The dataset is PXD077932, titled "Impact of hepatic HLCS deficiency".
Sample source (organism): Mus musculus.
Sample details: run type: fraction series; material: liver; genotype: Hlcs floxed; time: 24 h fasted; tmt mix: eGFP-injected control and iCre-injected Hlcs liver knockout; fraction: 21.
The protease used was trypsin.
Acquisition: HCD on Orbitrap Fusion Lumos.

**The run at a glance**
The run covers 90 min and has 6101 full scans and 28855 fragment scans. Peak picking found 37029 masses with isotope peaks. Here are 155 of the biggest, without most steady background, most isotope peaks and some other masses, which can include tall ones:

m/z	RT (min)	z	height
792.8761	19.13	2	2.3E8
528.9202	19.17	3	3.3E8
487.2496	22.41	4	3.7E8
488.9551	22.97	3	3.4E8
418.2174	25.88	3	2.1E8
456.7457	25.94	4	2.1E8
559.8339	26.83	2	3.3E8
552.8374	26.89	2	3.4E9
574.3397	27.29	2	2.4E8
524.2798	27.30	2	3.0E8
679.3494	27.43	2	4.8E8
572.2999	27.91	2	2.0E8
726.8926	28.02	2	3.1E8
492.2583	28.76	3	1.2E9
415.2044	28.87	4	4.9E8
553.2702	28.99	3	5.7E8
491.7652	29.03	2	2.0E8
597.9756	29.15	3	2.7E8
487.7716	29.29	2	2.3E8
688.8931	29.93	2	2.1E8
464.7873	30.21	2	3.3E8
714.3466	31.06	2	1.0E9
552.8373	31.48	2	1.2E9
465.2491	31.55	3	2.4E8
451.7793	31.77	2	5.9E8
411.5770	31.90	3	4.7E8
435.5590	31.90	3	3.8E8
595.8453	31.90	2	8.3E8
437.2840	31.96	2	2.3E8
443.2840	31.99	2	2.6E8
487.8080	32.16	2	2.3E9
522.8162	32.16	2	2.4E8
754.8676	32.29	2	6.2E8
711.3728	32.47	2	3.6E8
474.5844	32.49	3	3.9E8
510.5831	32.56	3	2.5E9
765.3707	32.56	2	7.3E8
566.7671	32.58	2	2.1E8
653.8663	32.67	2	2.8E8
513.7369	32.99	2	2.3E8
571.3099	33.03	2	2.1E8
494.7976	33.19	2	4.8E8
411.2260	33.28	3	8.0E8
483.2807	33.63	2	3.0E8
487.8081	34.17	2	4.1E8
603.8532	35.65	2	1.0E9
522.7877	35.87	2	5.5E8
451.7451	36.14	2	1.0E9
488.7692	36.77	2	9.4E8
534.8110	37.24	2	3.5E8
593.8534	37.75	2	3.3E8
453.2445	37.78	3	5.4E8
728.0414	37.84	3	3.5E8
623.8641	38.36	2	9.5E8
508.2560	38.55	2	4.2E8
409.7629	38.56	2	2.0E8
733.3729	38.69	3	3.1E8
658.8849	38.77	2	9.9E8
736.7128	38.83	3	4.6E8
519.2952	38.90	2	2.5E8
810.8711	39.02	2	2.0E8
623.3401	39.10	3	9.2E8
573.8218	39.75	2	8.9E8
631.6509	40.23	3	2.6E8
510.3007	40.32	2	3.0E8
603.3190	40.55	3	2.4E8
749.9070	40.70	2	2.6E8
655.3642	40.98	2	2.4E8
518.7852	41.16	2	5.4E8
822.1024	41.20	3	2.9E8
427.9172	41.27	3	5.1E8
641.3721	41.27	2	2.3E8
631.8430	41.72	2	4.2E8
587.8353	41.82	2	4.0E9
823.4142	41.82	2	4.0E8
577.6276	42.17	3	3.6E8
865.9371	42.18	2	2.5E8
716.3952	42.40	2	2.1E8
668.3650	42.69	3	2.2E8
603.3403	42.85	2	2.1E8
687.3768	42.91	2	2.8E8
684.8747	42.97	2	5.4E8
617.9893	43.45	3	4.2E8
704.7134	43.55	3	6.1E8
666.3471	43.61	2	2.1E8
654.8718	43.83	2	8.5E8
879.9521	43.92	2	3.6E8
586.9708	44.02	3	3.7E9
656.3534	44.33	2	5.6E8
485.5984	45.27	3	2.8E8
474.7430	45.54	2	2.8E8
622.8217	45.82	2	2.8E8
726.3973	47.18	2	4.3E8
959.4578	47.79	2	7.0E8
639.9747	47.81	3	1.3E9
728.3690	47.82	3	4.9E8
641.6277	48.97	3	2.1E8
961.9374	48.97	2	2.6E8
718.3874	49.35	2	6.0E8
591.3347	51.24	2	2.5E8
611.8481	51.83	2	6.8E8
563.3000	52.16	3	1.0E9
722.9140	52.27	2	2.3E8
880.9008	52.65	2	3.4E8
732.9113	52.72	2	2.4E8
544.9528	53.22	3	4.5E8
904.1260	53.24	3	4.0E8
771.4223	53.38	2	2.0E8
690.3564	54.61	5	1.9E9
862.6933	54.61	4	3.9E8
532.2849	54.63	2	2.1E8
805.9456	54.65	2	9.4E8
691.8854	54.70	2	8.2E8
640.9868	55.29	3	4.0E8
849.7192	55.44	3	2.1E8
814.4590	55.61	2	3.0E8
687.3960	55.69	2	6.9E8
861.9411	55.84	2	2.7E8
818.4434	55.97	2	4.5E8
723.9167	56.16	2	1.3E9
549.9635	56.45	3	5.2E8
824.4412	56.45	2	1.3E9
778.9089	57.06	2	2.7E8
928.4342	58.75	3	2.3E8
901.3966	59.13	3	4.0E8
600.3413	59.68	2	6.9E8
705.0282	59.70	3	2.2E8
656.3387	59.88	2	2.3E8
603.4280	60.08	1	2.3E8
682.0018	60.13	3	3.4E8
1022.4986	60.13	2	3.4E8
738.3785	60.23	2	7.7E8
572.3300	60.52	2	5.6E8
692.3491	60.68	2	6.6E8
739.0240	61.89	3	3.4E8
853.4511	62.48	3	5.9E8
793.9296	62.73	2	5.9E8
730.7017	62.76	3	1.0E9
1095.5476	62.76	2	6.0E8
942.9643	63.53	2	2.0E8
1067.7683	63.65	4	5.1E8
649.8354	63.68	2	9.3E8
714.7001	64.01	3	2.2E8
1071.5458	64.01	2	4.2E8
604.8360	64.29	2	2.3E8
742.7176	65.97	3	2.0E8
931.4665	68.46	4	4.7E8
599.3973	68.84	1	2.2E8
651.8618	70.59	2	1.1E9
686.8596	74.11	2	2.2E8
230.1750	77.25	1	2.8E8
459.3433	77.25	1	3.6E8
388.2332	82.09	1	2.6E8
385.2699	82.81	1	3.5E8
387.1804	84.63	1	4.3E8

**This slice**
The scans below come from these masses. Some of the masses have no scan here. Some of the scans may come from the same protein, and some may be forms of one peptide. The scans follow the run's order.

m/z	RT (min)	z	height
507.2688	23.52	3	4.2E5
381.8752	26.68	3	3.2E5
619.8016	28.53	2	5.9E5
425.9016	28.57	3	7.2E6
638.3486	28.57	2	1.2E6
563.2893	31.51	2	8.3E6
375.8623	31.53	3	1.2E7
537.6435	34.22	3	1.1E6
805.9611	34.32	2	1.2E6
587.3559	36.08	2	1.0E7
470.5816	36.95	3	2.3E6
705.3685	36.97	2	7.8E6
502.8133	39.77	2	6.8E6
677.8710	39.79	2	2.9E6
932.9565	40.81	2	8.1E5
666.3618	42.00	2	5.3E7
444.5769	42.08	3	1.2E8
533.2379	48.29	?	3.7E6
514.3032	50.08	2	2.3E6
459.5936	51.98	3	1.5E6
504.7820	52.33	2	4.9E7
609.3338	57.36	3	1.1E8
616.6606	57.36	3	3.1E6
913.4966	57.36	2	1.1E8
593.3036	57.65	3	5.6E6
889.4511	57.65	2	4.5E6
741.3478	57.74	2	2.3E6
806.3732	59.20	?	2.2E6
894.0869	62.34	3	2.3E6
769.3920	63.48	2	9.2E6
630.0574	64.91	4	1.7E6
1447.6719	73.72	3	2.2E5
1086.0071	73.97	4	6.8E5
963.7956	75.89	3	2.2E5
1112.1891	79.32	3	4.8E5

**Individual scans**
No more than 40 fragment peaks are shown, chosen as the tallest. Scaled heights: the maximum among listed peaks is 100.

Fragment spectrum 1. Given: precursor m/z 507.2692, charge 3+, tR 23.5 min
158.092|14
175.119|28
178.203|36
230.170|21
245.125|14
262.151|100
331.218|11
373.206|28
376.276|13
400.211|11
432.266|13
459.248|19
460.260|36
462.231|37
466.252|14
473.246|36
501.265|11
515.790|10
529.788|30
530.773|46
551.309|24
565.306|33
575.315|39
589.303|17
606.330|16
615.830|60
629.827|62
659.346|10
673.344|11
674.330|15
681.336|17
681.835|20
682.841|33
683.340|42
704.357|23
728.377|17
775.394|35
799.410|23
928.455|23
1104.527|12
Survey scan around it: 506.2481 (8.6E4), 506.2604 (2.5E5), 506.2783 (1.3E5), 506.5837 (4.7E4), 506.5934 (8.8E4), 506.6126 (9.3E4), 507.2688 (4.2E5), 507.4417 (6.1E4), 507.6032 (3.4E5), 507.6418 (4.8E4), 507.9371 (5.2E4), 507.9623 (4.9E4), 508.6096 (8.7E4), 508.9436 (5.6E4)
Interpreted peaks:
- y1-NH3, 158.092
- y1, 175.119
- cleaved tag, 230.170
- y2-NH3, 245.125
- y2, 262.151
- b1, 331.218
- b4 2+, 373.206
- b5-NH3 2+, 400.211
- a2, 432.266
- b2, 460.260
- y4, 462.231
- y8 2+, 466.252
- b6 2+, 473.246
- prec-H2O 3+, 501.265
- b7 2+, 529.788
- y9 2+, 530.773
- b8 2+, 565.306
- y5, 575.315
- b3, 589.303
- b9 2+, 629.827
- b10 2+, 673.344
- y6, 704.357
- b4-NH3, 728.377
- y7, 775.394
- b5-NH3, 799.410
- b6-NH3, 928.455
Call: [TMT6plex]-TEERAELAESR (confidence 99%)

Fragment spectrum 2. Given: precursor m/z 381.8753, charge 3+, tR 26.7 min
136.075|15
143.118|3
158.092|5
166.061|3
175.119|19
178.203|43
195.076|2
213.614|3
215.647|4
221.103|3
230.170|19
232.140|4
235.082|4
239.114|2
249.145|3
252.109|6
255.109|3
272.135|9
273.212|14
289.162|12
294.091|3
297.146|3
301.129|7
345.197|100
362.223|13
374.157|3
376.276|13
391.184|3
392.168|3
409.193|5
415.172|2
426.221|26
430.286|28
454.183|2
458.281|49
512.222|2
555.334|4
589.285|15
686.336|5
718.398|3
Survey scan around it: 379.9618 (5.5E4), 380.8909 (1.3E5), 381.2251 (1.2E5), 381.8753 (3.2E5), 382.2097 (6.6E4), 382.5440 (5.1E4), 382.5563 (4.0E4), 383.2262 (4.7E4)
Interpreted peaks:
- imm. Y, 136.075
- y1-NH3, 158.092
- y1, 175.119
- y3 2+, 213.614
- cleaved tag, 230.170
- int(HN), 252.109
- y2-NH3, 272.135
- y2, 289.162
- int(YH), 301.129
- b1, 345.197
- y3-NH3, 409.193
- int(YHN), 415.172
- y3, 426.221
- a2, 430.286
- b2, 458.281
- int(PYHN), 512.222
- b3, 555.334
- y4, 589.285
- y5, 686.336
- b4, 718.398
Call: [TMT6plex]-DIPYHNR (confidence 99%)

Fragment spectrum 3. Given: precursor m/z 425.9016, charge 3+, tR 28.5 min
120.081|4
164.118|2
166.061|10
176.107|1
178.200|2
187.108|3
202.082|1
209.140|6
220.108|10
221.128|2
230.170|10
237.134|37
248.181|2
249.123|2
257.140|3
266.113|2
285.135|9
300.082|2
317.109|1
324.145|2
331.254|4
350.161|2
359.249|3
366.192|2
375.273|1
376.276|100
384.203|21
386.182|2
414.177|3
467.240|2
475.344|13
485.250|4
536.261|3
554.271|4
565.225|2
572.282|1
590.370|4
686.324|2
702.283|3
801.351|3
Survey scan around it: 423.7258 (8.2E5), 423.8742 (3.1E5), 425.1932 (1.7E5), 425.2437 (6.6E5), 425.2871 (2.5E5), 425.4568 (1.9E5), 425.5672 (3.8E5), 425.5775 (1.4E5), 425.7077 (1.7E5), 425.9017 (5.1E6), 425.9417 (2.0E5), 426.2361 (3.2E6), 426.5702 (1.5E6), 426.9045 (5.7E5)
Interpreted peaks:
- imm. F, 120.081
- int(SN), 202.082
- a2, 209.140
- int(FT-CO), 221.128
- cleaved tag, 230.170
- b2, 237.134
- int(FT), 249.123
- int(HF-CO), 257.140
- int(HF), 285.135
- int(SND), 317.109
- y1-NH3, 359.249
- b3-H2O, 366.192
- y1, 376.276
- b3, 384.203
- int(HFT), 386.182
- b4-H2O, 467.240
- y2, 475.344
- b4, 485.250
- b5-H2O, 554.271
- b5, 572.282
- y3, 590.370
- b6, 686.324
- b7, 801.351
Call: VHFTSNDVK[TMT6plex] (confidence 99%)

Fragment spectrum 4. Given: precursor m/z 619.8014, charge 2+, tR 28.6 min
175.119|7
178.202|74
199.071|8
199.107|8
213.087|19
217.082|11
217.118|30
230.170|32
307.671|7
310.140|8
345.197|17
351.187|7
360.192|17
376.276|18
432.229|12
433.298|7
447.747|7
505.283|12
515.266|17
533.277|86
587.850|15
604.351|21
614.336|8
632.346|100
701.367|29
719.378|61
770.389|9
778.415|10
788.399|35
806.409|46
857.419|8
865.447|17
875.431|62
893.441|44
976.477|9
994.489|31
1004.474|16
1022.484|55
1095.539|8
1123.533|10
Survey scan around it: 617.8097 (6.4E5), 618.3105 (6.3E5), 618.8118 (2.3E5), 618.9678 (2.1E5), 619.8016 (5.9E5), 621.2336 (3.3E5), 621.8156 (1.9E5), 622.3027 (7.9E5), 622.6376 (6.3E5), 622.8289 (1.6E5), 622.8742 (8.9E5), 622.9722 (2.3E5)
Interpreted peaks:
- int(SE-H2O), 199.071
- y2-H2O, 199.107
- int(SE), 217.082
- y2, 217.118
- cleaved tag, 230.170
- b1, 345.197
- b2, 432.229
- a3, 505.283
- b3-H2O, 515.266
- b3, 533.277
- a4, 604.351
- b4-H2O, 614.336
- b4, 632.346
- b5-H2O, 701.367
- b5, 719.378
- a6, 778.415
- b6-H2O, 788.399
- b6, 806.409
- a7, 865.447
- b7-H2O, 875.431
- b7, 893.441
- a8, 994.489
- b8-H2O, 1004.474
- b8, 1022.484
- a9, 1095.539
- b9, 1123.533
Call: [TMT6plex]-DSTVSSSETP (confidence 99%)

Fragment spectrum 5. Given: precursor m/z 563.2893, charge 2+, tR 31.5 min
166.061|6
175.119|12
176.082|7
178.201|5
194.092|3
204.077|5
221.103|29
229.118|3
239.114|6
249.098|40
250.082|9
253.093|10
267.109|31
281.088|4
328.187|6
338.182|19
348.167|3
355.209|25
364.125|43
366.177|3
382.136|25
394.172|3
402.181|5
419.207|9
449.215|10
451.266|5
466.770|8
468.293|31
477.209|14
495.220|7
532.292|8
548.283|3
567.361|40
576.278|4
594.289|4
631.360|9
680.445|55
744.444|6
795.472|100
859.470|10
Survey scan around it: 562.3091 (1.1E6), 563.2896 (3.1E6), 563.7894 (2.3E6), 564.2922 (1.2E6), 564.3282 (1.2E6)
Interpreted peaks:
- y1, 175.119
- a2, 239.114
- b2-H2O, 249.098
- b2, 267.109
- int(DLV), 328.187
- y3-CH4SO, 355.209
- b3-H2O, 364.125
- int(HDL), 366.177
- b3, 382.136
- y3-NH3, 402.181
- y3, 419.207
- y4-CH4SO, 468.293
- b4-H2O, 477.209
- b4, 495.220
- y4, 532.292
- y5-CH4SO, 567.361
- b5-H2O, 576.278
- b5, 594.289
- y5, 631.360
- y6-CH4SO, 680.445
- y6, 744.444
- y7-CH4SO, 795.472
- y7, 859.470
Call: EHDLVLPM[Oxidation]R (confidence 90%); EHDLVLP[Oxidation]MR (confidence 5%)
Localization is not certain.

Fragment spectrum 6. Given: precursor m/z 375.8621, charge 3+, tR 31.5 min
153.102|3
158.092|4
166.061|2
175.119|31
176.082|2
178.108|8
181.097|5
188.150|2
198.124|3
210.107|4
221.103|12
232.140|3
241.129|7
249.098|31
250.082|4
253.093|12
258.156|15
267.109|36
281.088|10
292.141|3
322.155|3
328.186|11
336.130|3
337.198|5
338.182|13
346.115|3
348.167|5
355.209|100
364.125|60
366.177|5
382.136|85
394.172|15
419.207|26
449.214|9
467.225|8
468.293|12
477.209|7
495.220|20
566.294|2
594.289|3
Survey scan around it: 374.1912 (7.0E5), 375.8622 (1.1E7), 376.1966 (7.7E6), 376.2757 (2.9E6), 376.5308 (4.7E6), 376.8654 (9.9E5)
Same neutral mass as scan 5, in a different charge state and at about the same time. Recurring here: that scan's b2, b3, b4, b5, y1 and y3.
Interpreted peaks:
- y1-NH3, 158.092
- y1, 175.119
- y3-CH4SO 2+, 178.108
- y3 2+, 210.107
- b2-H2O, 249.098
- int(HD), 253.093
- y2-CH4SO, 258.156
- b2, 267.109
- y2, 322.155
- int(DLV), 328.186
- y3-CH4SO, 355.209
- b3-H2O, 364.125
- int(HDL), 366.177
- b3, 382.136
- y3, 419.207
- b8-H2O 2+, 467.225
- y4-CH4SO, 468.293
- b4-H2O, 477.209
- b4, 495.220
- a5, 566.294
- b5, 594.289
Call: EHDLVLPM[Oxidation]R (confidence 98%)

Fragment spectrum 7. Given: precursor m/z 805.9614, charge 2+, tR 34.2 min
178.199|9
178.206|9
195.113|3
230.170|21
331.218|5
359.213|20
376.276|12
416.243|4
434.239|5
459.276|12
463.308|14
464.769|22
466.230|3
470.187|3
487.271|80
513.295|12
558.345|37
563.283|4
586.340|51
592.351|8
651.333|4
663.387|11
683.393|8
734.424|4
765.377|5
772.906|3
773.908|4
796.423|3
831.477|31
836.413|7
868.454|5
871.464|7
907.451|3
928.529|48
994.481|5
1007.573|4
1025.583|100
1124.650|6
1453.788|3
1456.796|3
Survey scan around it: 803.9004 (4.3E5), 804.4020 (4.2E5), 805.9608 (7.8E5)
Interpreted peaks:
- int(PP), 195.113
- cleaved tag, 230.170
- a1, 331.218
- b1, 359.213
- y1, 376.276
- y6 2+, 416.243
- int(PPPAA), 434.239
- a2, 459.276
- y2, 463.308
- y7 2+, 464.769
- int(PPAAE), 466.230
- b2, 487.271
- y8 2+, 513.295
- a3, 558.345
- int(PPPAAE), 563.283
- b3, 586.340
- y3, 592.351
- y4, 663.387
- b4, 683.393
- y5, 734.424
- y6, 831.477
- y7, 928.529
- y8-H2O, 1007.573
- y8, 1025.583
- y9, 1124.650
Call: [TMT6plex]-EQVPPPAAESK[TMT6plex] (confidence 99%)

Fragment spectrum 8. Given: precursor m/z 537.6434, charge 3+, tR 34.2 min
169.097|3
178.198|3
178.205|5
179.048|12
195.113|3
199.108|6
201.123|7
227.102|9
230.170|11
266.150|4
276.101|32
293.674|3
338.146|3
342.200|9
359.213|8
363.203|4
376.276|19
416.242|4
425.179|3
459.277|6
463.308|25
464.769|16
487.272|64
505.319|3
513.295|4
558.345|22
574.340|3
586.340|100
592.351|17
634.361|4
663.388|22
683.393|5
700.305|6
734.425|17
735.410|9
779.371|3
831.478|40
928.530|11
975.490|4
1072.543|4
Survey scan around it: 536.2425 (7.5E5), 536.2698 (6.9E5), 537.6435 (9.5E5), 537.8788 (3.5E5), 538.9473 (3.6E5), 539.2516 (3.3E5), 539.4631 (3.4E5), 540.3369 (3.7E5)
Same neutral mass as scan 7, in a different charge state and at about the same time. Recurring here: scan 7's y3, y4, y5, y6, y6 2+, y7, y7 2+ and y8 2+.
Interpreted peaks:
- int(PA), 169.097
- int(PP), 195.113
- cleaved tag, 230.170
- int(PPA), 266.150
- b1, 359.213
- int(PPPA), 363.203
- y1, 376.276
- y6 2+, 416.242
- a2, 459.277
- y2, 463.308
- y7 2+, 464.769
- b2, 487.272
- y8 2+, 513.295
- a3, 558.345
- y3-H2O, 574.340
- b3, 586.340
- y3, 592.351
- y4, 663.388
- b4, 683.393
- y5, 734.425
- y6, 831.478
- y7, 928.530
Call: [TMT6plex]-EQVPPPAAESK[TMT6plex] (confidence 99%)

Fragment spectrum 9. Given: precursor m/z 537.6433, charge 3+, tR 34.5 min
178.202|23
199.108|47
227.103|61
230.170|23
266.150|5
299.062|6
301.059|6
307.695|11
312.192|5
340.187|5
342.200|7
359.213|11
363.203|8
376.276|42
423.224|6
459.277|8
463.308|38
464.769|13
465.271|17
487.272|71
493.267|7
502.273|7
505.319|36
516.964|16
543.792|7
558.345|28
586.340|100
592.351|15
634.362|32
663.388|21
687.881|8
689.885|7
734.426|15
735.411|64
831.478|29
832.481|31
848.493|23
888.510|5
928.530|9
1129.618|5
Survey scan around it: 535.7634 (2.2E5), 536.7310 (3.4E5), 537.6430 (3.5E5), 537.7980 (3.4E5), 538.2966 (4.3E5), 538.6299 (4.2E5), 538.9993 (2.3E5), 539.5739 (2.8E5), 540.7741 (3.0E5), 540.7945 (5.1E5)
Same neutral mass as scan 7, at another charge and at about the same time. The peaks in common include scan 7's y1, y2, y3, y4, y5, y6, y7 and y7 2+.
Interpreted peaks:
- cleaved tag, 230.170
- int(PPA), 266.150
- b1, 359.213
- int(PPPA), 363.203
- y1, 376.276
- a2, 459.277
- y2, 463.308
- y7 2+, 464.769
- b2, 487.272
- a3, 558.345
- b3, 586.340
- y3, 592.351
- y4, 663.388
- y5, 734.426
- y6, 831.478
- y6 13C, 832.481
- y7, 928.530
Call: [TMT6plex]-EQVPPPAAESK[TMT6plex] (confidence 99%)

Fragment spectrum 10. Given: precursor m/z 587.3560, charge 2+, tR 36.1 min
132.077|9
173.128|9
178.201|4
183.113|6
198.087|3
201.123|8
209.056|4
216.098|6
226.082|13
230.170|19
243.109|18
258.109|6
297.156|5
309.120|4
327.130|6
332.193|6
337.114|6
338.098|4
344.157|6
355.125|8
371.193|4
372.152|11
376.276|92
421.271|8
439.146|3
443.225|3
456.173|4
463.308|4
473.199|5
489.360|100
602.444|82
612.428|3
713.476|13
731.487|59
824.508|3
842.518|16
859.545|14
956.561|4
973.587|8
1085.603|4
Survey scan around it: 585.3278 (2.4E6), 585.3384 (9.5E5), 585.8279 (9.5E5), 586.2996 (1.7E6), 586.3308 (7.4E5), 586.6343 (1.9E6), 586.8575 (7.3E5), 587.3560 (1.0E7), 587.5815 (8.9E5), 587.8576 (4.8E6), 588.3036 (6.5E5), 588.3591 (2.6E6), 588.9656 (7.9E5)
Interpreted peaks:
- a2, 173.128
- b2-H2O, 183.113
- int(TN-H2O), 198.087
- b2, 201.123
- int(TN), 216.098
- cleaved tag, 230.170
- int(NQ), 243.109
- int(QE), 258.109
- b3-H2O, 297.156
- int(TNQ), 344.157
- int(QEL), 371.193
- int(NQE), 372.152
- y1, 376.276
- y5-H2O 2+, 421.271
- b4, 443.225
- int(TNQE), 473.199
- y2, 489.360
- y3, 602.444
- y4-H2O, 713.476
- y4, 731.487
- y5-NH3, 842.518
- y5, 859.545
- y6-NH3, 956.561
- y6, 973.587
Call: VTNQELLK[TMT6plex] (confidence 99%)

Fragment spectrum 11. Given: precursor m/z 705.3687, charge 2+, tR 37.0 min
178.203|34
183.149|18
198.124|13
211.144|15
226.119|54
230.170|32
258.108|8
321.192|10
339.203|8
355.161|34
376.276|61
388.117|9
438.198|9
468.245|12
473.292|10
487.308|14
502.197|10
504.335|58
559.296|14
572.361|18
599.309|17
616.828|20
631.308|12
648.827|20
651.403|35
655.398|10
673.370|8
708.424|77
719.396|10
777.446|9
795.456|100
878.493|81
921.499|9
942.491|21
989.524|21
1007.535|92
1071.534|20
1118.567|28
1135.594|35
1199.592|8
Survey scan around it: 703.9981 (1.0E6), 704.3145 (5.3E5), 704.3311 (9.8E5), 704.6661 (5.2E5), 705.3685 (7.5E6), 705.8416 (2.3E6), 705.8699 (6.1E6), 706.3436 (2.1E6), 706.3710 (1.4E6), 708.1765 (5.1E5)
Interpreted peaks:
- a2, 183.149
- int(PQ-CO), 198.124
- b2, 211.144
- int(PQ), 226.119
- cleaved tag, 230.170
- int(QE), 258.108
- b3-H2O, 321.192
- b3, 339.203
- int(PQE), 355.161
- y1, 376.276
- b4, 468.245
- y2-NH3, 487.308
- int(PQEM[Oxidation]), 502.197
- y2, 504.335
- y9-CH4SO 2+, 616.828
- y9 2+, 648.827
- y3, 651.403
- prec-CH4SO 2+, 673.370
- y4, 708.424
- y5-H2O, 777.446
- y5, 795.456
- y6-CH4SO, 878.493
- y6, 942.491
- y7-CH4SO, 1007.535
- y7, 1071.534
- y8-CH4SO, 1135.594
- y8, 1199.592
Call: LPQEM[Oxidation]SGFQK[TMT6plex] (confidence 99%)

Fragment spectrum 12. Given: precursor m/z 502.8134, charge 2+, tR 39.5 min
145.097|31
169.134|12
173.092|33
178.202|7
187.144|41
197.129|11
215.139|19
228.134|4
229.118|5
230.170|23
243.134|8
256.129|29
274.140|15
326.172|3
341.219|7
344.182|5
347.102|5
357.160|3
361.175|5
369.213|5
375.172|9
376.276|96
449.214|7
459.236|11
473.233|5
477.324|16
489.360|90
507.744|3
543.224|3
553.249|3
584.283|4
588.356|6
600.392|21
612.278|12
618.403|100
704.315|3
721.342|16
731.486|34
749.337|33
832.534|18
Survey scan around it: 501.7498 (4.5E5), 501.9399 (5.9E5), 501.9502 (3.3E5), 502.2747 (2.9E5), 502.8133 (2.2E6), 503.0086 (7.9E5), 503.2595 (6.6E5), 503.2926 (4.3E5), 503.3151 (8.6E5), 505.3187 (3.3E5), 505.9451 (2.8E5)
Interpreted peaks:
- a2, 145.097
- b2, 173.092
- int(TL-CO), 187.144
- int(TL-H2O), 197.129
- int(TL), 215.139
- cleaved tag, 230.170
- int(LE), 243.134
- b3-H2O, 256.129
- b3, 274.140
- int(TLE-H2O), 326.172
- int(TLE), 344.182
- b4-H2O, 369.213
- y1, 376.276
- y2, 489.360
- y3-H2O, 600.392
- y3, 618.403
- y4, 731.486
- y5, 832.534
Call: TATLEIK[TMT6plex] (confidence 99%)

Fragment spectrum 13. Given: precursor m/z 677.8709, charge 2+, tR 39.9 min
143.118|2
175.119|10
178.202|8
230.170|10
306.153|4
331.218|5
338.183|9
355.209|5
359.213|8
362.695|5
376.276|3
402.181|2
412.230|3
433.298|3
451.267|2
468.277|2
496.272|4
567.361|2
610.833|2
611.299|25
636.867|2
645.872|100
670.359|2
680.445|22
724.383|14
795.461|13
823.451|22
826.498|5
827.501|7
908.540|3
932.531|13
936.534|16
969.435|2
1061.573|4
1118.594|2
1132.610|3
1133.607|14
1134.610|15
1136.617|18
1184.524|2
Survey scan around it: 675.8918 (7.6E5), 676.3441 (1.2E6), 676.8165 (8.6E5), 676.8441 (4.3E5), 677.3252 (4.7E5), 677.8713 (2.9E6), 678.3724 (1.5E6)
Compared with scan 6, the neutral mass is about 229.16 Da heavier. Shared peaks include scan 6's y1. Shifted by that mass: scan 6's b2 to 496.272, b3 to 611.299, b4 to 724.383, b5 to 823.451.
Interpreted peaks:
- y1, 175.119
- cleaved tag, 230.170
- a1, 331.218
- y3-CH4SO, 355.209
- b1, 359.213
- b4 2+, 362.695
- y3-NH3, 402.181
- b5 2+, 412.230
- a2, 468.277
- b2, 496.272
- y5-CH4SO, 567.361
- b3, 611.299
- prec-CH4SO 2+, 645.872
- y6-CH4SO, 680.445
- b4, 724.383
- a5, 795.461
- b5, 823.451
- a6, 908.540
- y8-CH4SO, 932.531
- b6, 936.534
Call: [TMT6plex]-EHDLVLPM[Oxidation]R (confidence 99%)

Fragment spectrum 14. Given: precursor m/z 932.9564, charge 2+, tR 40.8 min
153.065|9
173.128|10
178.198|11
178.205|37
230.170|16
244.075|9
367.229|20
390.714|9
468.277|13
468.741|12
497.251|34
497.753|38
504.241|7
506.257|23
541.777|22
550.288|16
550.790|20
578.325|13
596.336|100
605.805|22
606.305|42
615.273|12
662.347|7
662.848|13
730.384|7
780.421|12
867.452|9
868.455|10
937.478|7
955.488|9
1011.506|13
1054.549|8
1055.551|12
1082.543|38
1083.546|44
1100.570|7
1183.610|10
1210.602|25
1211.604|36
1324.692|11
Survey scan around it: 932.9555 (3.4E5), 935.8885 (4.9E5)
Interpreted peaks:
- cleaved tag, 230.170
- b1, 367.229
- b2, 468.277
- b7-H2O 2+, 468.741
- b8-H2O 2+, 497.251
- b8-H2O 2+ 13C, 497.753
- b8 2+, 506.257
- b9 2+, 541.777
- b3-H2O, 578.325
- b3, 596.336
- b10 2+, 605.805
- b11 2+, 662.347
- b5, 780.421
- b6, 867.452
- b8, 1011.506
- a9, 1054.549
- b9, 1082.543
- b9 13C, 1083.546
- b10, 1210.602
- b10 13C, 1211.604
Call: [TMT6plex]-HTQPSSSGAQLC[Carbamidomethyl]TVY (confidence 99%)

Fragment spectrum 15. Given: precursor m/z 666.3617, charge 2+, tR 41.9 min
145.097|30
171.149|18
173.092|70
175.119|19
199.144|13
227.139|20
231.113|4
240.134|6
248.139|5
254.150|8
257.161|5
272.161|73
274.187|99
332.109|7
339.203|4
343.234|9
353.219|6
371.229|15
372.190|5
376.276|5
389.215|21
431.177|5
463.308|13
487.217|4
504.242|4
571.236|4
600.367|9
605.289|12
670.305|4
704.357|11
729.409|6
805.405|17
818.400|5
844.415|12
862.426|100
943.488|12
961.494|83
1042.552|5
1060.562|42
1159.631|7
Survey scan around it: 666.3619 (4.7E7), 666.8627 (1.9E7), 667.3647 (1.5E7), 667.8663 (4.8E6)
Interpreted peaks:
- a2, 248.139
- b3-NH3, 372.190
- y1, 376.276
- b3, 389.215
- y2, 463.308
- b4-NH3, 487.217
- b4, 504.242
- y3, 600.367
- y4, 729.409
Call: QFLDVEHSK[TMT6plex] (confidence 90%)

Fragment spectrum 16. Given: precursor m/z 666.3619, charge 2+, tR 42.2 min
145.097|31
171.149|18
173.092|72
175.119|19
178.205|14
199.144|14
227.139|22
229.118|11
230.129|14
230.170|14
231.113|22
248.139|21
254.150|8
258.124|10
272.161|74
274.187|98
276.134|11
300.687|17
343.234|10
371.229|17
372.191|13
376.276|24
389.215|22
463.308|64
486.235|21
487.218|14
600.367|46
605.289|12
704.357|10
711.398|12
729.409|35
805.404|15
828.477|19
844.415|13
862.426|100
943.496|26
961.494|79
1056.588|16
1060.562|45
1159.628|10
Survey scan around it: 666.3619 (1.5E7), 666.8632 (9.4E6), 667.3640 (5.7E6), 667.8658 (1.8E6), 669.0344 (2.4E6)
Same precursor as scan 15 and at about the same time. The peaks in common include that scan's b3, y1, y2, y3 and y4.
Interpreted peaks:
- cleaved tag, 230.170
- a2, 248.139
- b2-H2O, 258.124
- b2, 276.134
- b3-NH3, 372.191
- y1, 376.276
- b3, 389.215
- y2, 463.308
- b4-H2O, 486.235
- b4-NH3, 487.218
- y3, 600.367
- y4-H2O, 711.398
- y4, 729.409
- y5, 828.477
- y6, 943.496
- y7, 1056.588
Call: QFLDVEHSK[TMT6plex] (confidence 99%)

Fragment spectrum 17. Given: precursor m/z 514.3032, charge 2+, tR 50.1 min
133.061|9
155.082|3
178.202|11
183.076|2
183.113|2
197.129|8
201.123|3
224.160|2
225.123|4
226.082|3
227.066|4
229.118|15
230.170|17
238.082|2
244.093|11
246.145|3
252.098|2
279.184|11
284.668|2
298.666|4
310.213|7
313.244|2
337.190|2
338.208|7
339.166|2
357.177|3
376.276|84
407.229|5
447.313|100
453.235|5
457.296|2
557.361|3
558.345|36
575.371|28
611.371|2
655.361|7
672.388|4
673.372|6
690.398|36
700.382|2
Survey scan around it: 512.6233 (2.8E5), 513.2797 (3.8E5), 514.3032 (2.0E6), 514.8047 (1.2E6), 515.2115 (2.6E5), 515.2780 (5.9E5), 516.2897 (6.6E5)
Interpreted peaks: none made
Call: not identified

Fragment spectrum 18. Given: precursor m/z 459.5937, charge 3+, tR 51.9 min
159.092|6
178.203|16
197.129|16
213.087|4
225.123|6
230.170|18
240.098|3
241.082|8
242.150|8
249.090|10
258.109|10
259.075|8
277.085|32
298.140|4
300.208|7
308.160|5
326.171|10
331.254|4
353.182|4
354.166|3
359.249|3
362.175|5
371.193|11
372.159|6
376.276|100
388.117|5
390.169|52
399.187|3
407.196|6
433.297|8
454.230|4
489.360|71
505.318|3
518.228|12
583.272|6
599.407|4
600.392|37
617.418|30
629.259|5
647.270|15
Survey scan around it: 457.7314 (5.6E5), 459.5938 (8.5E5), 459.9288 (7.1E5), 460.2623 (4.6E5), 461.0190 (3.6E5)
Interpreted peaks:
- b2-CH4SO, 213.087
- cleaved tag, 230.170
- int(QE-H2O), 240.098
- int(LQ), 242.150
- a2, 249.090
- int(QE), 258.109
- b2-H2O, 259.075
- b2, 277.085
- b3-CH4SO, 326.171
- int(ELQ-H2O), 353.182
- y1-NH3, 359.249
- a3, 362.175
- int(ELQ), 371.193
- b3-H2O, 372.159
- y1, 376.276
- b3, 390.169
- b4-CH4SO, 454.230
- y2, 489.360
- b4, 518.228
- b5-CH4SO, 583.272
- y3-H2O, 599.407
- y3-NH3, 600.392
- y3, 617.418
- b5-H2O, 629.259
- b5, 647.270
Call: M[Oxidation]ELQEIQLK[TMT6plex] (confidence 60%); M[Oxidation]EIQEIQLK[TMT6plex] (confidence 40%)
The I/L forms fit the peaks equally well.

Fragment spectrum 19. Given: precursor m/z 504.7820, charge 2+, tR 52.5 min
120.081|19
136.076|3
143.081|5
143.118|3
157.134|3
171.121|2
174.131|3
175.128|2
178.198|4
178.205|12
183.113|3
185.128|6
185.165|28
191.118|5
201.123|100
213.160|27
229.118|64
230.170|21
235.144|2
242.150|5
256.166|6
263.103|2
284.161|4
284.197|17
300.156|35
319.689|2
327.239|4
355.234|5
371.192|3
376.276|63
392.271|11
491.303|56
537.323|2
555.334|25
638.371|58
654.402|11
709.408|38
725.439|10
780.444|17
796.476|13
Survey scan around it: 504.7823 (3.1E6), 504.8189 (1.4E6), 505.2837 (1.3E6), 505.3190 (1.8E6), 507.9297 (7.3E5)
Interpreted peaks:
- imm. F, 120.081
- int(AA), 143.081
- int(LA-CO), 157.134
- int(LA), 185.128
- a2, 201.123
- b2, 229.118
- cleaved tag, 230.170
- int(LAA), 256.166
- int(FD), 263.103
- b3, 300.156
- b4, 371.192
- y1, 376.276
- y2, 491.303
- y3, 638.371
- y4, 709.408
- y5, 780.444
Call: DLAAFDK[TMT6plex] (confidence 50%); DIAAFDK[TMT6plex] (confidence 50%)
The I/L forms fit the peaks equally well.

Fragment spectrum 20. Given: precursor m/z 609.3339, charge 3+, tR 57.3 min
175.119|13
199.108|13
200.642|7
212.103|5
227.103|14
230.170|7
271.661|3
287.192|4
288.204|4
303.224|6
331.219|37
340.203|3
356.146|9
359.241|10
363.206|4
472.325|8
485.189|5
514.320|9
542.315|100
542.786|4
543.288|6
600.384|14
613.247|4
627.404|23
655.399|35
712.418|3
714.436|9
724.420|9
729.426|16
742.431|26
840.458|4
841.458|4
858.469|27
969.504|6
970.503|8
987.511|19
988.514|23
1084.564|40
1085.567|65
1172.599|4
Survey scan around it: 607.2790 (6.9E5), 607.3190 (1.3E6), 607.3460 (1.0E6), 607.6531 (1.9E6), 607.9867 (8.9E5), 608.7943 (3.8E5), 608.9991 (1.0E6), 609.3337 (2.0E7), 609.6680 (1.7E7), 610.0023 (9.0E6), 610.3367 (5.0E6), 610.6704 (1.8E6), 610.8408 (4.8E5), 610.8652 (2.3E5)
Interpreted peaks:
- y1, 175.119
- int(PE-CO), 199.108
- int(PN), 212.103
- int(PE), 227.103
- cleaved tag, 230.170
- y2, 288.204
- a1, 303.224
- b1, 331.219
- int(PEE), 356.146
- y3, 359.241
- y4, 472.325
- int(PEEE), 485.189
- a3, 514.320
- b3, 542.315
- y9 2+, 542.786
- y5, 600.384
- int(PEEEQ), 613.247
- a4, 627.404
- b4, 655.399
- a5, 714.436
- b5-H2O, 724.420
- y6, 729.426
- b5, 742.431
- y7-H2O, 840.458
- y7, 858.469
- y8-H2O, 969.504
- y8, 987.511
- y9, 1084.564
Call: [TMT6plex]-TPNLSPEEEQLALR (confidence 99%)

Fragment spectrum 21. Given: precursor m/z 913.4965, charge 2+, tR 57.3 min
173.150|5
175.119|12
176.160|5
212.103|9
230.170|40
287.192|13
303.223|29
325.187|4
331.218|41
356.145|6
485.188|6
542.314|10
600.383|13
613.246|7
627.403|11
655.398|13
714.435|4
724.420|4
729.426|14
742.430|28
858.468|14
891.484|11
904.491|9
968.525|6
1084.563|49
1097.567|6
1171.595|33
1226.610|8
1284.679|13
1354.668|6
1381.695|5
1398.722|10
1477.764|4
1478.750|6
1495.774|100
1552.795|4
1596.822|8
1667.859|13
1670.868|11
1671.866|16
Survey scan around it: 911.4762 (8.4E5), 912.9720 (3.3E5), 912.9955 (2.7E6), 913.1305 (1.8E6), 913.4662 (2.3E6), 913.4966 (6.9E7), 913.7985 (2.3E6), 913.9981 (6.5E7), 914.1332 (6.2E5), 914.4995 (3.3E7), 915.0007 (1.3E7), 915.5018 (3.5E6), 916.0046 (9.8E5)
Same neutral mass as scan 20, at another charge and at about the same time. Recurring here: that scan's b3, b4, b5, y1, y5, y6, y7 and y9.
Interpreted peaks:
- y1, 175.119
- int(PN), 212.103
- cleaved tag, 230.170
- a1, 303.223
- int(PNL), 325.187
- b1, 331.218
- int(PEE), 356.145
- int(PEEE), 485.188
- b3, 542.314
- y5, 600.383
- int(PEEEQ), 613.246
- a4, 627.403
- b4, 655.398
- a5, 714.435
- b5-H2O, 724.420
- y6, 729.426
- b5, 742.430
- y7, 858.468
- prec-H2O 2+, 904.491
- b7, 968.525
- y9, 1084.563
- b8, 1097.567
- y10, 1171.595
- b9, 1226.610
- y11, 1284.679
- b10, 1354.668
- y12-NH3, 1381.695
- y12, 1398.722
- y13-H2O, 1477.764
- y13-NH3, 1478.750
- y13, 1495.774
Call: [TMT6plex]-TPNLSPEEEQLALR (confidence 99%)

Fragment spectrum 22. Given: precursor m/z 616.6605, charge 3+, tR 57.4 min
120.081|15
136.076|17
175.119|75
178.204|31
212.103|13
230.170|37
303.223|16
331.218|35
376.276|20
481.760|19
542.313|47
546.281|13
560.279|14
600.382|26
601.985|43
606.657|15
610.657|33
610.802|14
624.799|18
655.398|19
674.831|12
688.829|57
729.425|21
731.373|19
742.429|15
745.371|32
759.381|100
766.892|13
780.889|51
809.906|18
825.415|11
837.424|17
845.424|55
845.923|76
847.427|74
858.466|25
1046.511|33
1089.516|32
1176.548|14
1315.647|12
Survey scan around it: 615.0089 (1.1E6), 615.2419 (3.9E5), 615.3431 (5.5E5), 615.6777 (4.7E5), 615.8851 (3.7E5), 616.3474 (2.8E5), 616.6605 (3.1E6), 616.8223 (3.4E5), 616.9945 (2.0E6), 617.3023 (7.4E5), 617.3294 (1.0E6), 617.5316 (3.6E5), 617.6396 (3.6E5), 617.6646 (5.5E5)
Against scan 20, the neutral mass is about 21.98 Da heavier. The peaks in common include that scan's b1, b3, b4, b5, y1, y5, y6 and y7.
Interpreted peaks:
- y1, 175.119
- cleaved tag, 230.170
- a1, 303.223
- b1, 331.218
- b3, 542.313
- y5, 600.382
- prec-H2O 3+, 610.657
- b4, 655.398
- y6, 729.425
- b5, 742.429
- y13 2+, 759.381
- y7, 858.466
- y9-NH3, 1089.516
- y10-NH3, 1176.548
Call: [TMT6plex]-TPNLSPEEEQLALR with a sodium ion in place of a proton (+21.982 Da) (unlocalised) (confidence 90%)

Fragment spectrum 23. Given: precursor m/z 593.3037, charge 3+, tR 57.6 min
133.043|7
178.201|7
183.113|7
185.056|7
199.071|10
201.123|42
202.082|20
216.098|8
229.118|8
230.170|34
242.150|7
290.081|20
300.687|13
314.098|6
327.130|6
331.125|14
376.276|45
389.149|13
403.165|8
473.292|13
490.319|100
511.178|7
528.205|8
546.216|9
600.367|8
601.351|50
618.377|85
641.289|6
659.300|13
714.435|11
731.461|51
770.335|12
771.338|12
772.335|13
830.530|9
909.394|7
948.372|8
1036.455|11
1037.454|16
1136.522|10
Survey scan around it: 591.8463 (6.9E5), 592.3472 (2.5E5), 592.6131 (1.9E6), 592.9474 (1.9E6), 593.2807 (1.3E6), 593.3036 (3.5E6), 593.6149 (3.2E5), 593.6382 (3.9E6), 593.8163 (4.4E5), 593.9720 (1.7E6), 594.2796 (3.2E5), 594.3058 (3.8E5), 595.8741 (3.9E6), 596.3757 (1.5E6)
Interpreted peaks:
- imm. C(cam), 133.043
- b2-NH3, 185.056
- int(EV-CO), 201.123
- b2, 202.082
- int(SQ), 216.098
- int(EV), 229.118
- cleaved tag, 230.170
- int(QL), 242.150
- int(C[Carbamidomethyl]E), 290.081
- b3-NH3, 314.098
- b3, 331.125
- y1, 376.276
- int(C[Carbamidomethyl]EV), 389.149
- int(LC[Carbamidomethyl]E), 403.165
- y2-NH3, 473.292
- y2, 490.319
- b5-H2O, 528.205
- b5, 546.216
- y3-H2O, 600.367
- y3-NH3, 601.351
- y3, 618.377
- b6-H2O, 641.289
- b6, 659.300
- y4-NH3, 714.435
- y4, 731.461
- y5, 830.530
- b8, 948.372
Call: SNESQLC[Carbamidomethyl]EVLQNK[TMT6plex] (confidence 99%)

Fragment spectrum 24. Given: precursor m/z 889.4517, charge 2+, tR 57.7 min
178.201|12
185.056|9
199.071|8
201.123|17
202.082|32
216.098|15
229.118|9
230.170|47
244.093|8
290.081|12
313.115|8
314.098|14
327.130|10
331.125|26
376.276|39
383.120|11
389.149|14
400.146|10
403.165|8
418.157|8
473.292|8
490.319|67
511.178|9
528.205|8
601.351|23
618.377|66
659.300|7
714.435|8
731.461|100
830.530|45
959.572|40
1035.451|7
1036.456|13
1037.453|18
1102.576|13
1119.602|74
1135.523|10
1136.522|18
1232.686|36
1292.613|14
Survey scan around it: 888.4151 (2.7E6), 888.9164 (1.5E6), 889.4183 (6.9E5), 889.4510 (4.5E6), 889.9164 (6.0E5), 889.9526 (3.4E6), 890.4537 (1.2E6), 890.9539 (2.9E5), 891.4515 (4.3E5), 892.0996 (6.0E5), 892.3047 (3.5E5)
Same neutral mass as scan 23, in a different charge state and at about the same time. The peaks in common include that scan's b2, b3, b6, y1, y2, y3, y4 and y5.
Interpreted peaks:
- b2-NH3, 185.056
- int(EV-CO), 201.123
- b2, 202.082
- int(SQ), 216.098
- int(EV), 229.118
- cleaved tag, 230.170
- int(NE), 244.093
- int(C[Carbamidomethyl]E), 290.081
- b3-H2O, 313.115
- b3-NH3, 314.098
- b3, 331.125
- y1, 376.276
- int(C[Carbamidomethyl]EV), 389.149
- b4-H2O, 400.146
- int(LC[Carbamidomethyl]E), 403.165
- b4, 418.157
- y2-NH3, 473.292
- y2, 490.319
- b5-H2O, 528.205
- y3-NH3, 601.351
- y3, 618.377
- b6, 659.300
- y4-NH3, 714.435
- y4, 731.461
- y5, 830.530
- y6, 959.572
- y7-NH3, 1102.576
- y7, 1119.602
- y8, 1232.686
Call: SNESQLC[Carbamidomethyl]EVLQNK[TMT6plex] (confidence 99%)

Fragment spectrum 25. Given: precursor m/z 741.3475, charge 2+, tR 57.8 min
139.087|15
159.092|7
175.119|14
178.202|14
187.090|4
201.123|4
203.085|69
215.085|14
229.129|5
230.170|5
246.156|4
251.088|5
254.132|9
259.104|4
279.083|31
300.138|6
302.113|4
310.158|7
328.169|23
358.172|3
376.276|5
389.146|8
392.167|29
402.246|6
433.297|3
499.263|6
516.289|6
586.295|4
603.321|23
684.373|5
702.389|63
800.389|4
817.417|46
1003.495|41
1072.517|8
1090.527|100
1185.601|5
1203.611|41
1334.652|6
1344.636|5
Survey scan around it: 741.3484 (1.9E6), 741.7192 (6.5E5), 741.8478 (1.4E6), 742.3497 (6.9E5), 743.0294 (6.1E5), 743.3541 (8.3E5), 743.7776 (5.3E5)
Interpreted peaks:
- imm. W, 159.092
- y1, 175.119
- int(LS), 201.123
- b2-CH4SO, 215.085
- y2-NH3, 229.129
- y2, 246.156
- a2, 251.088
- int(SNG), 259.104
- b2, 279.083
- int(WD), 302.113
- b3-CH4SO, 328.169
- int(VSNG), 358.172
- int(SWD), 389.146
- b3, 392.167
- y4, 402.246
- y5-NH3, 499.263
- y5, 516.289
- y6-NH3, 586.295
- y6, 603.321
- y7-H2O, 684.373
- y7, 702.389
- y8-NH3, 800.389
- y8, 817.417
- y9, 1003.495
- y10-H2O, 1072.517
- y10, 1090.527
- y11-H2O, 1185.601
- y11, 1203.611
- y12, 1334.652
Call: M[Oxidation]MLSWDVSNGVAR (confidence 85%); MM[Oxidation]LSWDVSNGVAR (confidence 15%)
Localization is not certain.

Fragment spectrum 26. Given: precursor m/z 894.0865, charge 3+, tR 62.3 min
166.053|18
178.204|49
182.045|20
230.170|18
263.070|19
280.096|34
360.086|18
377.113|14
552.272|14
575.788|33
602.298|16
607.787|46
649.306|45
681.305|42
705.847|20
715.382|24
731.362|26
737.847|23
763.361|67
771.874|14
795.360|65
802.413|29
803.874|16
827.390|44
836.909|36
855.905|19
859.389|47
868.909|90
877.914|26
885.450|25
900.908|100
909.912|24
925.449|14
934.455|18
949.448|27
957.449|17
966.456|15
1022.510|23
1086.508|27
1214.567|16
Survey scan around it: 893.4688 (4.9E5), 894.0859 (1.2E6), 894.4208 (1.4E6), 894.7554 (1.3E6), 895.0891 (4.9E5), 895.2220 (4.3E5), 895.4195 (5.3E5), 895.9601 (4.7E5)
Interpreted peaks:
- y1, 166.053
- cleaved tag, 230.170
- y2-NH3, 263.070
- y2, 280.096
- y3-NH3, 377.113
- b3, 602.298
- b9 2+, 681.305
- b4, 715.382
- b10 2+, 737.847
- b11 2+, 795.360
- b5, 802.413
- b12 2+, 859.389
- b13-H2O 2+, 900.908
- b13 2+, 909.912
- b14-H2O 2+, 957.449
- b14 2+, 966.456
Call: [TMT6plex]-EENLSM[Dioxidation]HQMLDQTLLELNNM[Oxidation] (confidence 65%); [TMT6plex]-EENLSMHQM[Dioxidation]LDQTLLELNNM[Oxidation] (confidence 25%)
Localization is not certain.

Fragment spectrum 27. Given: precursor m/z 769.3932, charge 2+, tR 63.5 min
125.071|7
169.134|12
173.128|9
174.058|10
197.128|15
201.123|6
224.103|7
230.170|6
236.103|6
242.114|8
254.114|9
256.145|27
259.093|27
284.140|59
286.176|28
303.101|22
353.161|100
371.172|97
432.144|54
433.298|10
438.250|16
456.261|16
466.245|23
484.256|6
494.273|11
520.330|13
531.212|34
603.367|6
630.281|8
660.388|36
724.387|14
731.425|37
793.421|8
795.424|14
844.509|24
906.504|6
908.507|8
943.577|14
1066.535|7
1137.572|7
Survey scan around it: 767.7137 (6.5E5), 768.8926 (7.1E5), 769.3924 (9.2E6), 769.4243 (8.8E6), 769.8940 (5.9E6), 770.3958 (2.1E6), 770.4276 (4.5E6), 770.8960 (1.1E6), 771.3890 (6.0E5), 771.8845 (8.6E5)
Interpreted peaks:
- b1, 174.058
- cleaved tag, 230.170
- b2, 303.101
- b3, 432.144
- y2, 433.298
- y3, 520.330
- b4, 531.212
- y4-CH4SO, 603.367
- b5, 630.281
- y5-CH4SO, 660.388
- y5, 724.387
- y6-CH4SO, 731.425
- y6, 795.424
- y7-CH4SO, 844.509
- y7, 908.507
- y8-CH4SO, 943.577
Call: [Acetyl]-MEEVVIAGM[Oxidation]SGK[TMT6plex] (confidence 99%)

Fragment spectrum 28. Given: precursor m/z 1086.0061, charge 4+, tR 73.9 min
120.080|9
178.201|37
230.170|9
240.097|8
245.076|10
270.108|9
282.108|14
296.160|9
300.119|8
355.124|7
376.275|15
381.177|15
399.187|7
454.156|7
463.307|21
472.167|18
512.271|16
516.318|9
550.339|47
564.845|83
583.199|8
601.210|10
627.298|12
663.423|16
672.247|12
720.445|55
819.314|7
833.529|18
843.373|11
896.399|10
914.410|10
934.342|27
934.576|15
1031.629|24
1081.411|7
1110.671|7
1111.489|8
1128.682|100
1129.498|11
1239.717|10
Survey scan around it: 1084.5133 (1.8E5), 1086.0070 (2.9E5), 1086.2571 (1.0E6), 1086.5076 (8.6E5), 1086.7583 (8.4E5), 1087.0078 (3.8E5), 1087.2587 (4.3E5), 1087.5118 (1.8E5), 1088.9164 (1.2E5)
Interpreted peaks:
- imm. F, 120.080
- cleaved tag, 230.170
- int(DE), 245.076
- int(PGD), 270.108
- b3-H2O, 282.108
- int(PPT), 296.160
- b3, 300.119
- y1, 376.275
- b4-H2O, 381.177
- b4, 399.187
- y2, 463.307
- int(PGDSD), 472.167
- b5, 512.271
- y8 2+, 516.318
- y3, 550.339
- y9 2+, 564.845
- int(PGDSDE), 601.210
- b6, 627.298
- y4, 663.423
- y5, 720.445
- y6, 833.529
- b8, 843.373
- b9-H2O, 896.399
- b9, 914.410
- y7, 934.576
- y8, 1031.629
- y9-H2O, 1110.671
- b11-H2O, 1111.489
- y9, 1128.682
- b11, 1129.498
- y10-NH3, 1239.717
Call: DPSVLDDTASQPGDSDEAFDFFEQQDEVQPPTLGLSSK[TMT6plex] (confidence 90%)

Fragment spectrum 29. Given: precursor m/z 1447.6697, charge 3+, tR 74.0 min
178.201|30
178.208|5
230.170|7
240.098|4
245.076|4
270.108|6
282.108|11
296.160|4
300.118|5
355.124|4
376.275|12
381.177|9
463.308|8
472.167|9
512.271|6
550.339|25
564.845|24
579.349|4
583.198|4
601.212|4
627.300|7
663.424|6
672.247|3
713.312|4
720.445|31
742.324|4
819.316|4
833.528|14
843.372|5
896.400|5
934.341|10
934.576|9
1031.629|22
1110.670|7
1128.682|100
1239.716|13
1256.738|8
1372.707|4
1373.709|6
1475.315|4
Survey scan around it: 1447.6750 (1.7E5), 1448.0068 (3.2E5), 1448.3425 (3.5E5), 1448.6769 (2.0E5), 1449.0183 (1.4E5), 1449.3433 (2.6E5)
The same neutral mass as scan 28, at another charge and at about the same time. Recurring here: that scan's y3, y4, y5, y6, y7, y8, y9 and y9 2+.
Interpreted peaks:
- cleaved tag, 230.170
- int(DE), 245.076
- int(PGD), 270.108
- b3-H2O, 282.108
- int(PPT), 296.160
- b3, 300.118
- y1, 376.275
- b4-H2O, 381.177
- y2, 463.308
- int(PGDSD), 472.167
- b5, 512.271
- y3, 550.339
- y9 2+, 564.845
- int(PPTLGL), 579.349
- int(PGDSDE), 601.212
- b6, 627.300
- y4, 663.424
- y5, 720.445
- b7, 742.324
- y6, 833.528
- b8, 843.372
- b9-H2O, 896.400
- y7, 934.576
- y8, 1031.629
- y9-H2O, 1110.670
- y9, 1128.682
- y10-NH3, 1239.716
- y10, 1256.738
Call: DPSVLDDTASQPGDSDEAFDFFEQQDEVQPPTLGLSSK[TMT6plex] (confidence 90%)

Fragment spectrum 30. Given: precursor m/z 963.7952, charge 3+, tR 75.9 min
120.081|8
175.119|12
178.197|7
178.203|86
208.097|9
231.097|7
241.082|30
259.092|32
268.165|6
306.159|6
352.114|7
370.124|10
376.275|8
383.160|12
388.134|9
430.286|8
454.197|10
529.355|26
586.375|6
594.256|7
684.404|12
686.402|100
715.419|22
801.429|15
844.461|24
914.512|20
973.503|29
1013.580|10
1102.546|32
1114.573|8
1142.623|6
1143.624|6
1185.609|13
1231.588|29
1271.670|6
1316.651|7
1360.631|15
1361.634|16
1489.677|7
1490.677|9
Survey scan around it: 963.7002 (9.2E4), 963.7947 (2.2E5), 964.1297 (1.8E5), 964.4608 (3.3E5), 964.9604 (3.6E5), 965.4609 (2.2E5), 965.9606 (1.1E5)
Interpreted peaks:
- y1, 175.119
- int(EE-CO), 231.097
- int(EE-H2O), 241.082
- int(EE), 259.092
- int(PLG), 268.165
- y2, 306.159
- int(EEE-H2O), 370.124
- int(EEE), 388.134
- b2, 430.286
- b3, 529.355
- b4, 586.375
- y6, 686.402
- b5, 715.419
- y7, 801.429
- b6, 844.461
- y8, 914.512
- b7, 973.503
- y9, 1013.580
- b8, 1102.546
- y10, 1142.623
- y10 13C, 1143.624
- b9, 1231.588
- y11, 1271.670
- b10, 1360.631
- b10 13C, 1361.634
- b11, 1489.677
- b11 13C, 1490.677
Call: [TMT6plex]-SLVGEEEEEEEEEEVLDPLGIMR (confidence 99%)

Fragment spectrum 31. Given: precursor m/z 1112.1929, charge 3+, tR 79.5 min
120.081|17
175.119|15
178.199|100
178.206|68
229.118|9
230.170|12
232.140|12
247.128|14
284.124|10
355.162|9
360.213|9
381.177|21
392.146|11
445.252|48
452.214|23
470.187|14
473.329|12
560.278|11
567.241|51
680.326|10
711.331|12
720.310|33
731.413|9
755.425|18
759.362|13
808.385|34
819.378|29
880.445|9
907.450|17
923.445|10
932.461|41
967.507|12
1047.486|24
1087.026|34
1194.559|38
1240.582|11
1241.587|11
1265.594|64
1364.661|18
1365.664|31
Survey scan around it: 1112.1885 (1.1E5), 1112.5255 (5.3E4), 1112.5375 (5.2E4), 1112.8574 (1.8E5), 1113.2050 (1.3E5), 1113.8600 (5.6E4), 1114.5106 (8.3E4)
Interpreted peaks:
- imm. F, 120.081
- y1, 175.119
- b2, 229.118
- y2, 232.140
- int(PGE), 284.124
- int(PGEA), 355.162
- int(PPGE), 381.177
- int(DFE), 392.146
- y4, 445.252
- int(PPGEA), 452.214
- int(PGEAD), 470.187
- y5, 560.278
- int(PPGEAD), 567.241
- y6, 720.310
- y7, 819.378
- y8, 932.461
- y9, 1047.486
- y10, 1194.559
- y11, 1265.594
- y12, 1364.661
Call: LDDFEAGTATAAPPGEADLQVAFDIVC[Carbamidomethyl]DNVGR (confidence 90%)

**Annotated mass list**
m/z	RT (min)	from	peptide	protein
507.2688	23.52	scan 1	[TMT6plex]-TEERAELAESR	Tpm3-rs7
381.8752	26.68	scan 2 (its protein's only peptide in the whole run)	[TMT6plex]-DIPYHNR	Pde3b (or a close relative) (rests on one peptide)
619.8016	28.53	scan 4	[TMT6plex]-DSTVSSSETP	Fadd
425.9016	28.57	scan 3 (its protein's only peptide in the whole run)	VHFTSNDVK[TMT6plex]	Cxadr (rests on one peptide)
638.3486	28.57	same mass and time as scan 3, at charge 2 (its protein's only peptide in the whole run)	VHFTSNDVK[TMT6plex]	Cxadr (rests on one peptide)
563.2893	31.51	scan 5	EHDLVLPM[Oxidation]R (site uncertain)	Fasn
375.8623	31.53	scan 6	EHDLVLPM[Oxidation]R	Fasn
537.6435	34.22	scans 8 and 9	[TMT6plex]-EQVPPPAAESK[TMT6plex]	Tmem214
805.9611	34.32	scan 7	[TMT6plex]-EQVPPPAAESK[TMT6plex]	Tmem214
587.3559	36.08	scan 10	VTNQELLK[TMT6plex]	Tmem214
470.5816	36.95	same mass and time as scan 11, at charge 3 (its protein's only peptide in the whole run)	LPQEM[Oxidation]SGFQK[TMT6plex]	Cr1l (rests on one peptide)
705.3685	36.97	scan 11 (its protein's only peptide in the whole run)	LPQEM[Oxidation]SGFQK[TMT6plex]	Cr1l (rests on one peptide)
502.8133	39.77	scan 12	TATLEIK[TMT6plex]	Parp9
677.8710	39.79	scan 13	[TMT6plex]-EHDLVLPM[Oxidation]R	Fasn
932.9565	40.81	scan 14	[TMT6plex]-HTQPSSSGAQLC[Carbamidomethyl]TVY	Fasn
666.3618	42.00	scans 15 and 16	QFLDVEHSK[TMT6plex]	Fasn
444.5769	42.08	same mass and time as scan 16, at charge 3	QFLDVEHSK[TMT6plex]	Fasn
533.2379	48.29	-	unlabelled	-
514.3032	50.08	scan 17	unlabelled	-
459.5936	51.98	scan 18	M[Oxidation]ELQEIQLK[TMT6plex] (I or L uncertain)	Tpm3-rs7 (or a close relative)
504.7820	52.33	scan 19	DLAAFDK[TMT6plex] (I or L uncertain)	Eef1d (or a close relative)
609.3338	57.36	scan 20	[TMT6plex]-TPNLSPEEEQLALR	Uroc1
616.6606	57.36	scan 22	[TMT6plex]-TPNLSPEEEQLALR plus a sodium ion in place of a proton (+21.982 Da), site not determined	Uroc1
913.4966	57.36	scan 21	[TMT6plex]-TPNLSPEEEQLALR	Uroc1
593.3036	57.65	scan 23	SNESQLC[Carbamidomethyl]EVLQNK[TMT6plex]	Parp9
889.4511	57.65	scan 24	SNESQLC[Carbamidomethyl]EVLQNK[TMT6plex]	Parp9
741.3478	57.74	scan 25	M[Oxidation]MLSWDVSNGVAR (site uncertain)	Uroc1
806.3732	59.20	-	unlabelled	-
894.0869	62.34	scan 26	[TMT6plex]-EENLSM[Dioxidation]HQMLDQTLLELNNM[Oxidation] (site uncertain)	a variant or close relative of Tpm3-rs7
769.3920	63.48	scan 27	[Acetyl]-MEEVVIAGM[Oxidation]SGK[TMT6plex]	Fasn
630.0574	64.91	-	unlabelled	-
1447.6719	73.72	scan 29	DPSVLDDTASQPGDSDEAFDFFEQQDEVQPPTLGLSSK[TMT6plex]	Hs1bp3
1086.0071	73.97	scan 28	DPSVLDDTASQPGDSDEAFDFFEQQDEVQPPTLGLSSK[TMT6plex]	Hs1bp3
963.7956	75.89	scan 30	[TMT6plex]-SLVGEEEEEEEEEEVLDPLGIMR	Hs1bp3
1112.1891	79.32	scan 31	LDDFEAGTATAAPPGEADLQVAFDIVC[Carbamidomethyl]DNVGR	Fadd

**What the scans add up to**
- Scans 1, 18 and 26: 3 peptides of Tropomyosin 3, related sequence 7 (Tpm3-rs7, D3Z2H9) or of its close relatives.
- Scans 4 and 31: 2 peptides of FAS-associated death domain protein (Fadd, Q61160). These scans cover residues 79-110 and 196-205 of its 205 residues.
- Scans 5, 6, 13, 14, 15, 16 and 27: 4 peptides of Fatty acid synthase (Fasn, P19096). These scans cover residues 1-12, 1546-1560, 2163-2171 and 2367-2375 of its 2504 residues.
- Scans 7, 8, 9 and 10: 2 peptides of Transmembrane protein 214 (Tmem214, Q8BM55). These scans cover residues 74-84 and 445-452 of its 687 residues.
- Scans 12, 23 and 24: 2 peptides of Protein mono-ADP-ribosyltransferase PARP9 (Parp9, Q8CAS9). These scans cover residues 77-89 and 589-595 of its 866 residues.
- Scans 20, 21, 22 and 25: 2 peptides of Urocanate hydratase (Uroc1, Q8VC12). These scans cover residues 33-46 and 621-633 of its 676 residues.
- Scans 28, 29 and 30: 2 peptides of HCLS1-binding protein 3 (Hs1bp3, Q3TC93). These scans cover residues 149-186 and 191-213 of its 395 residues.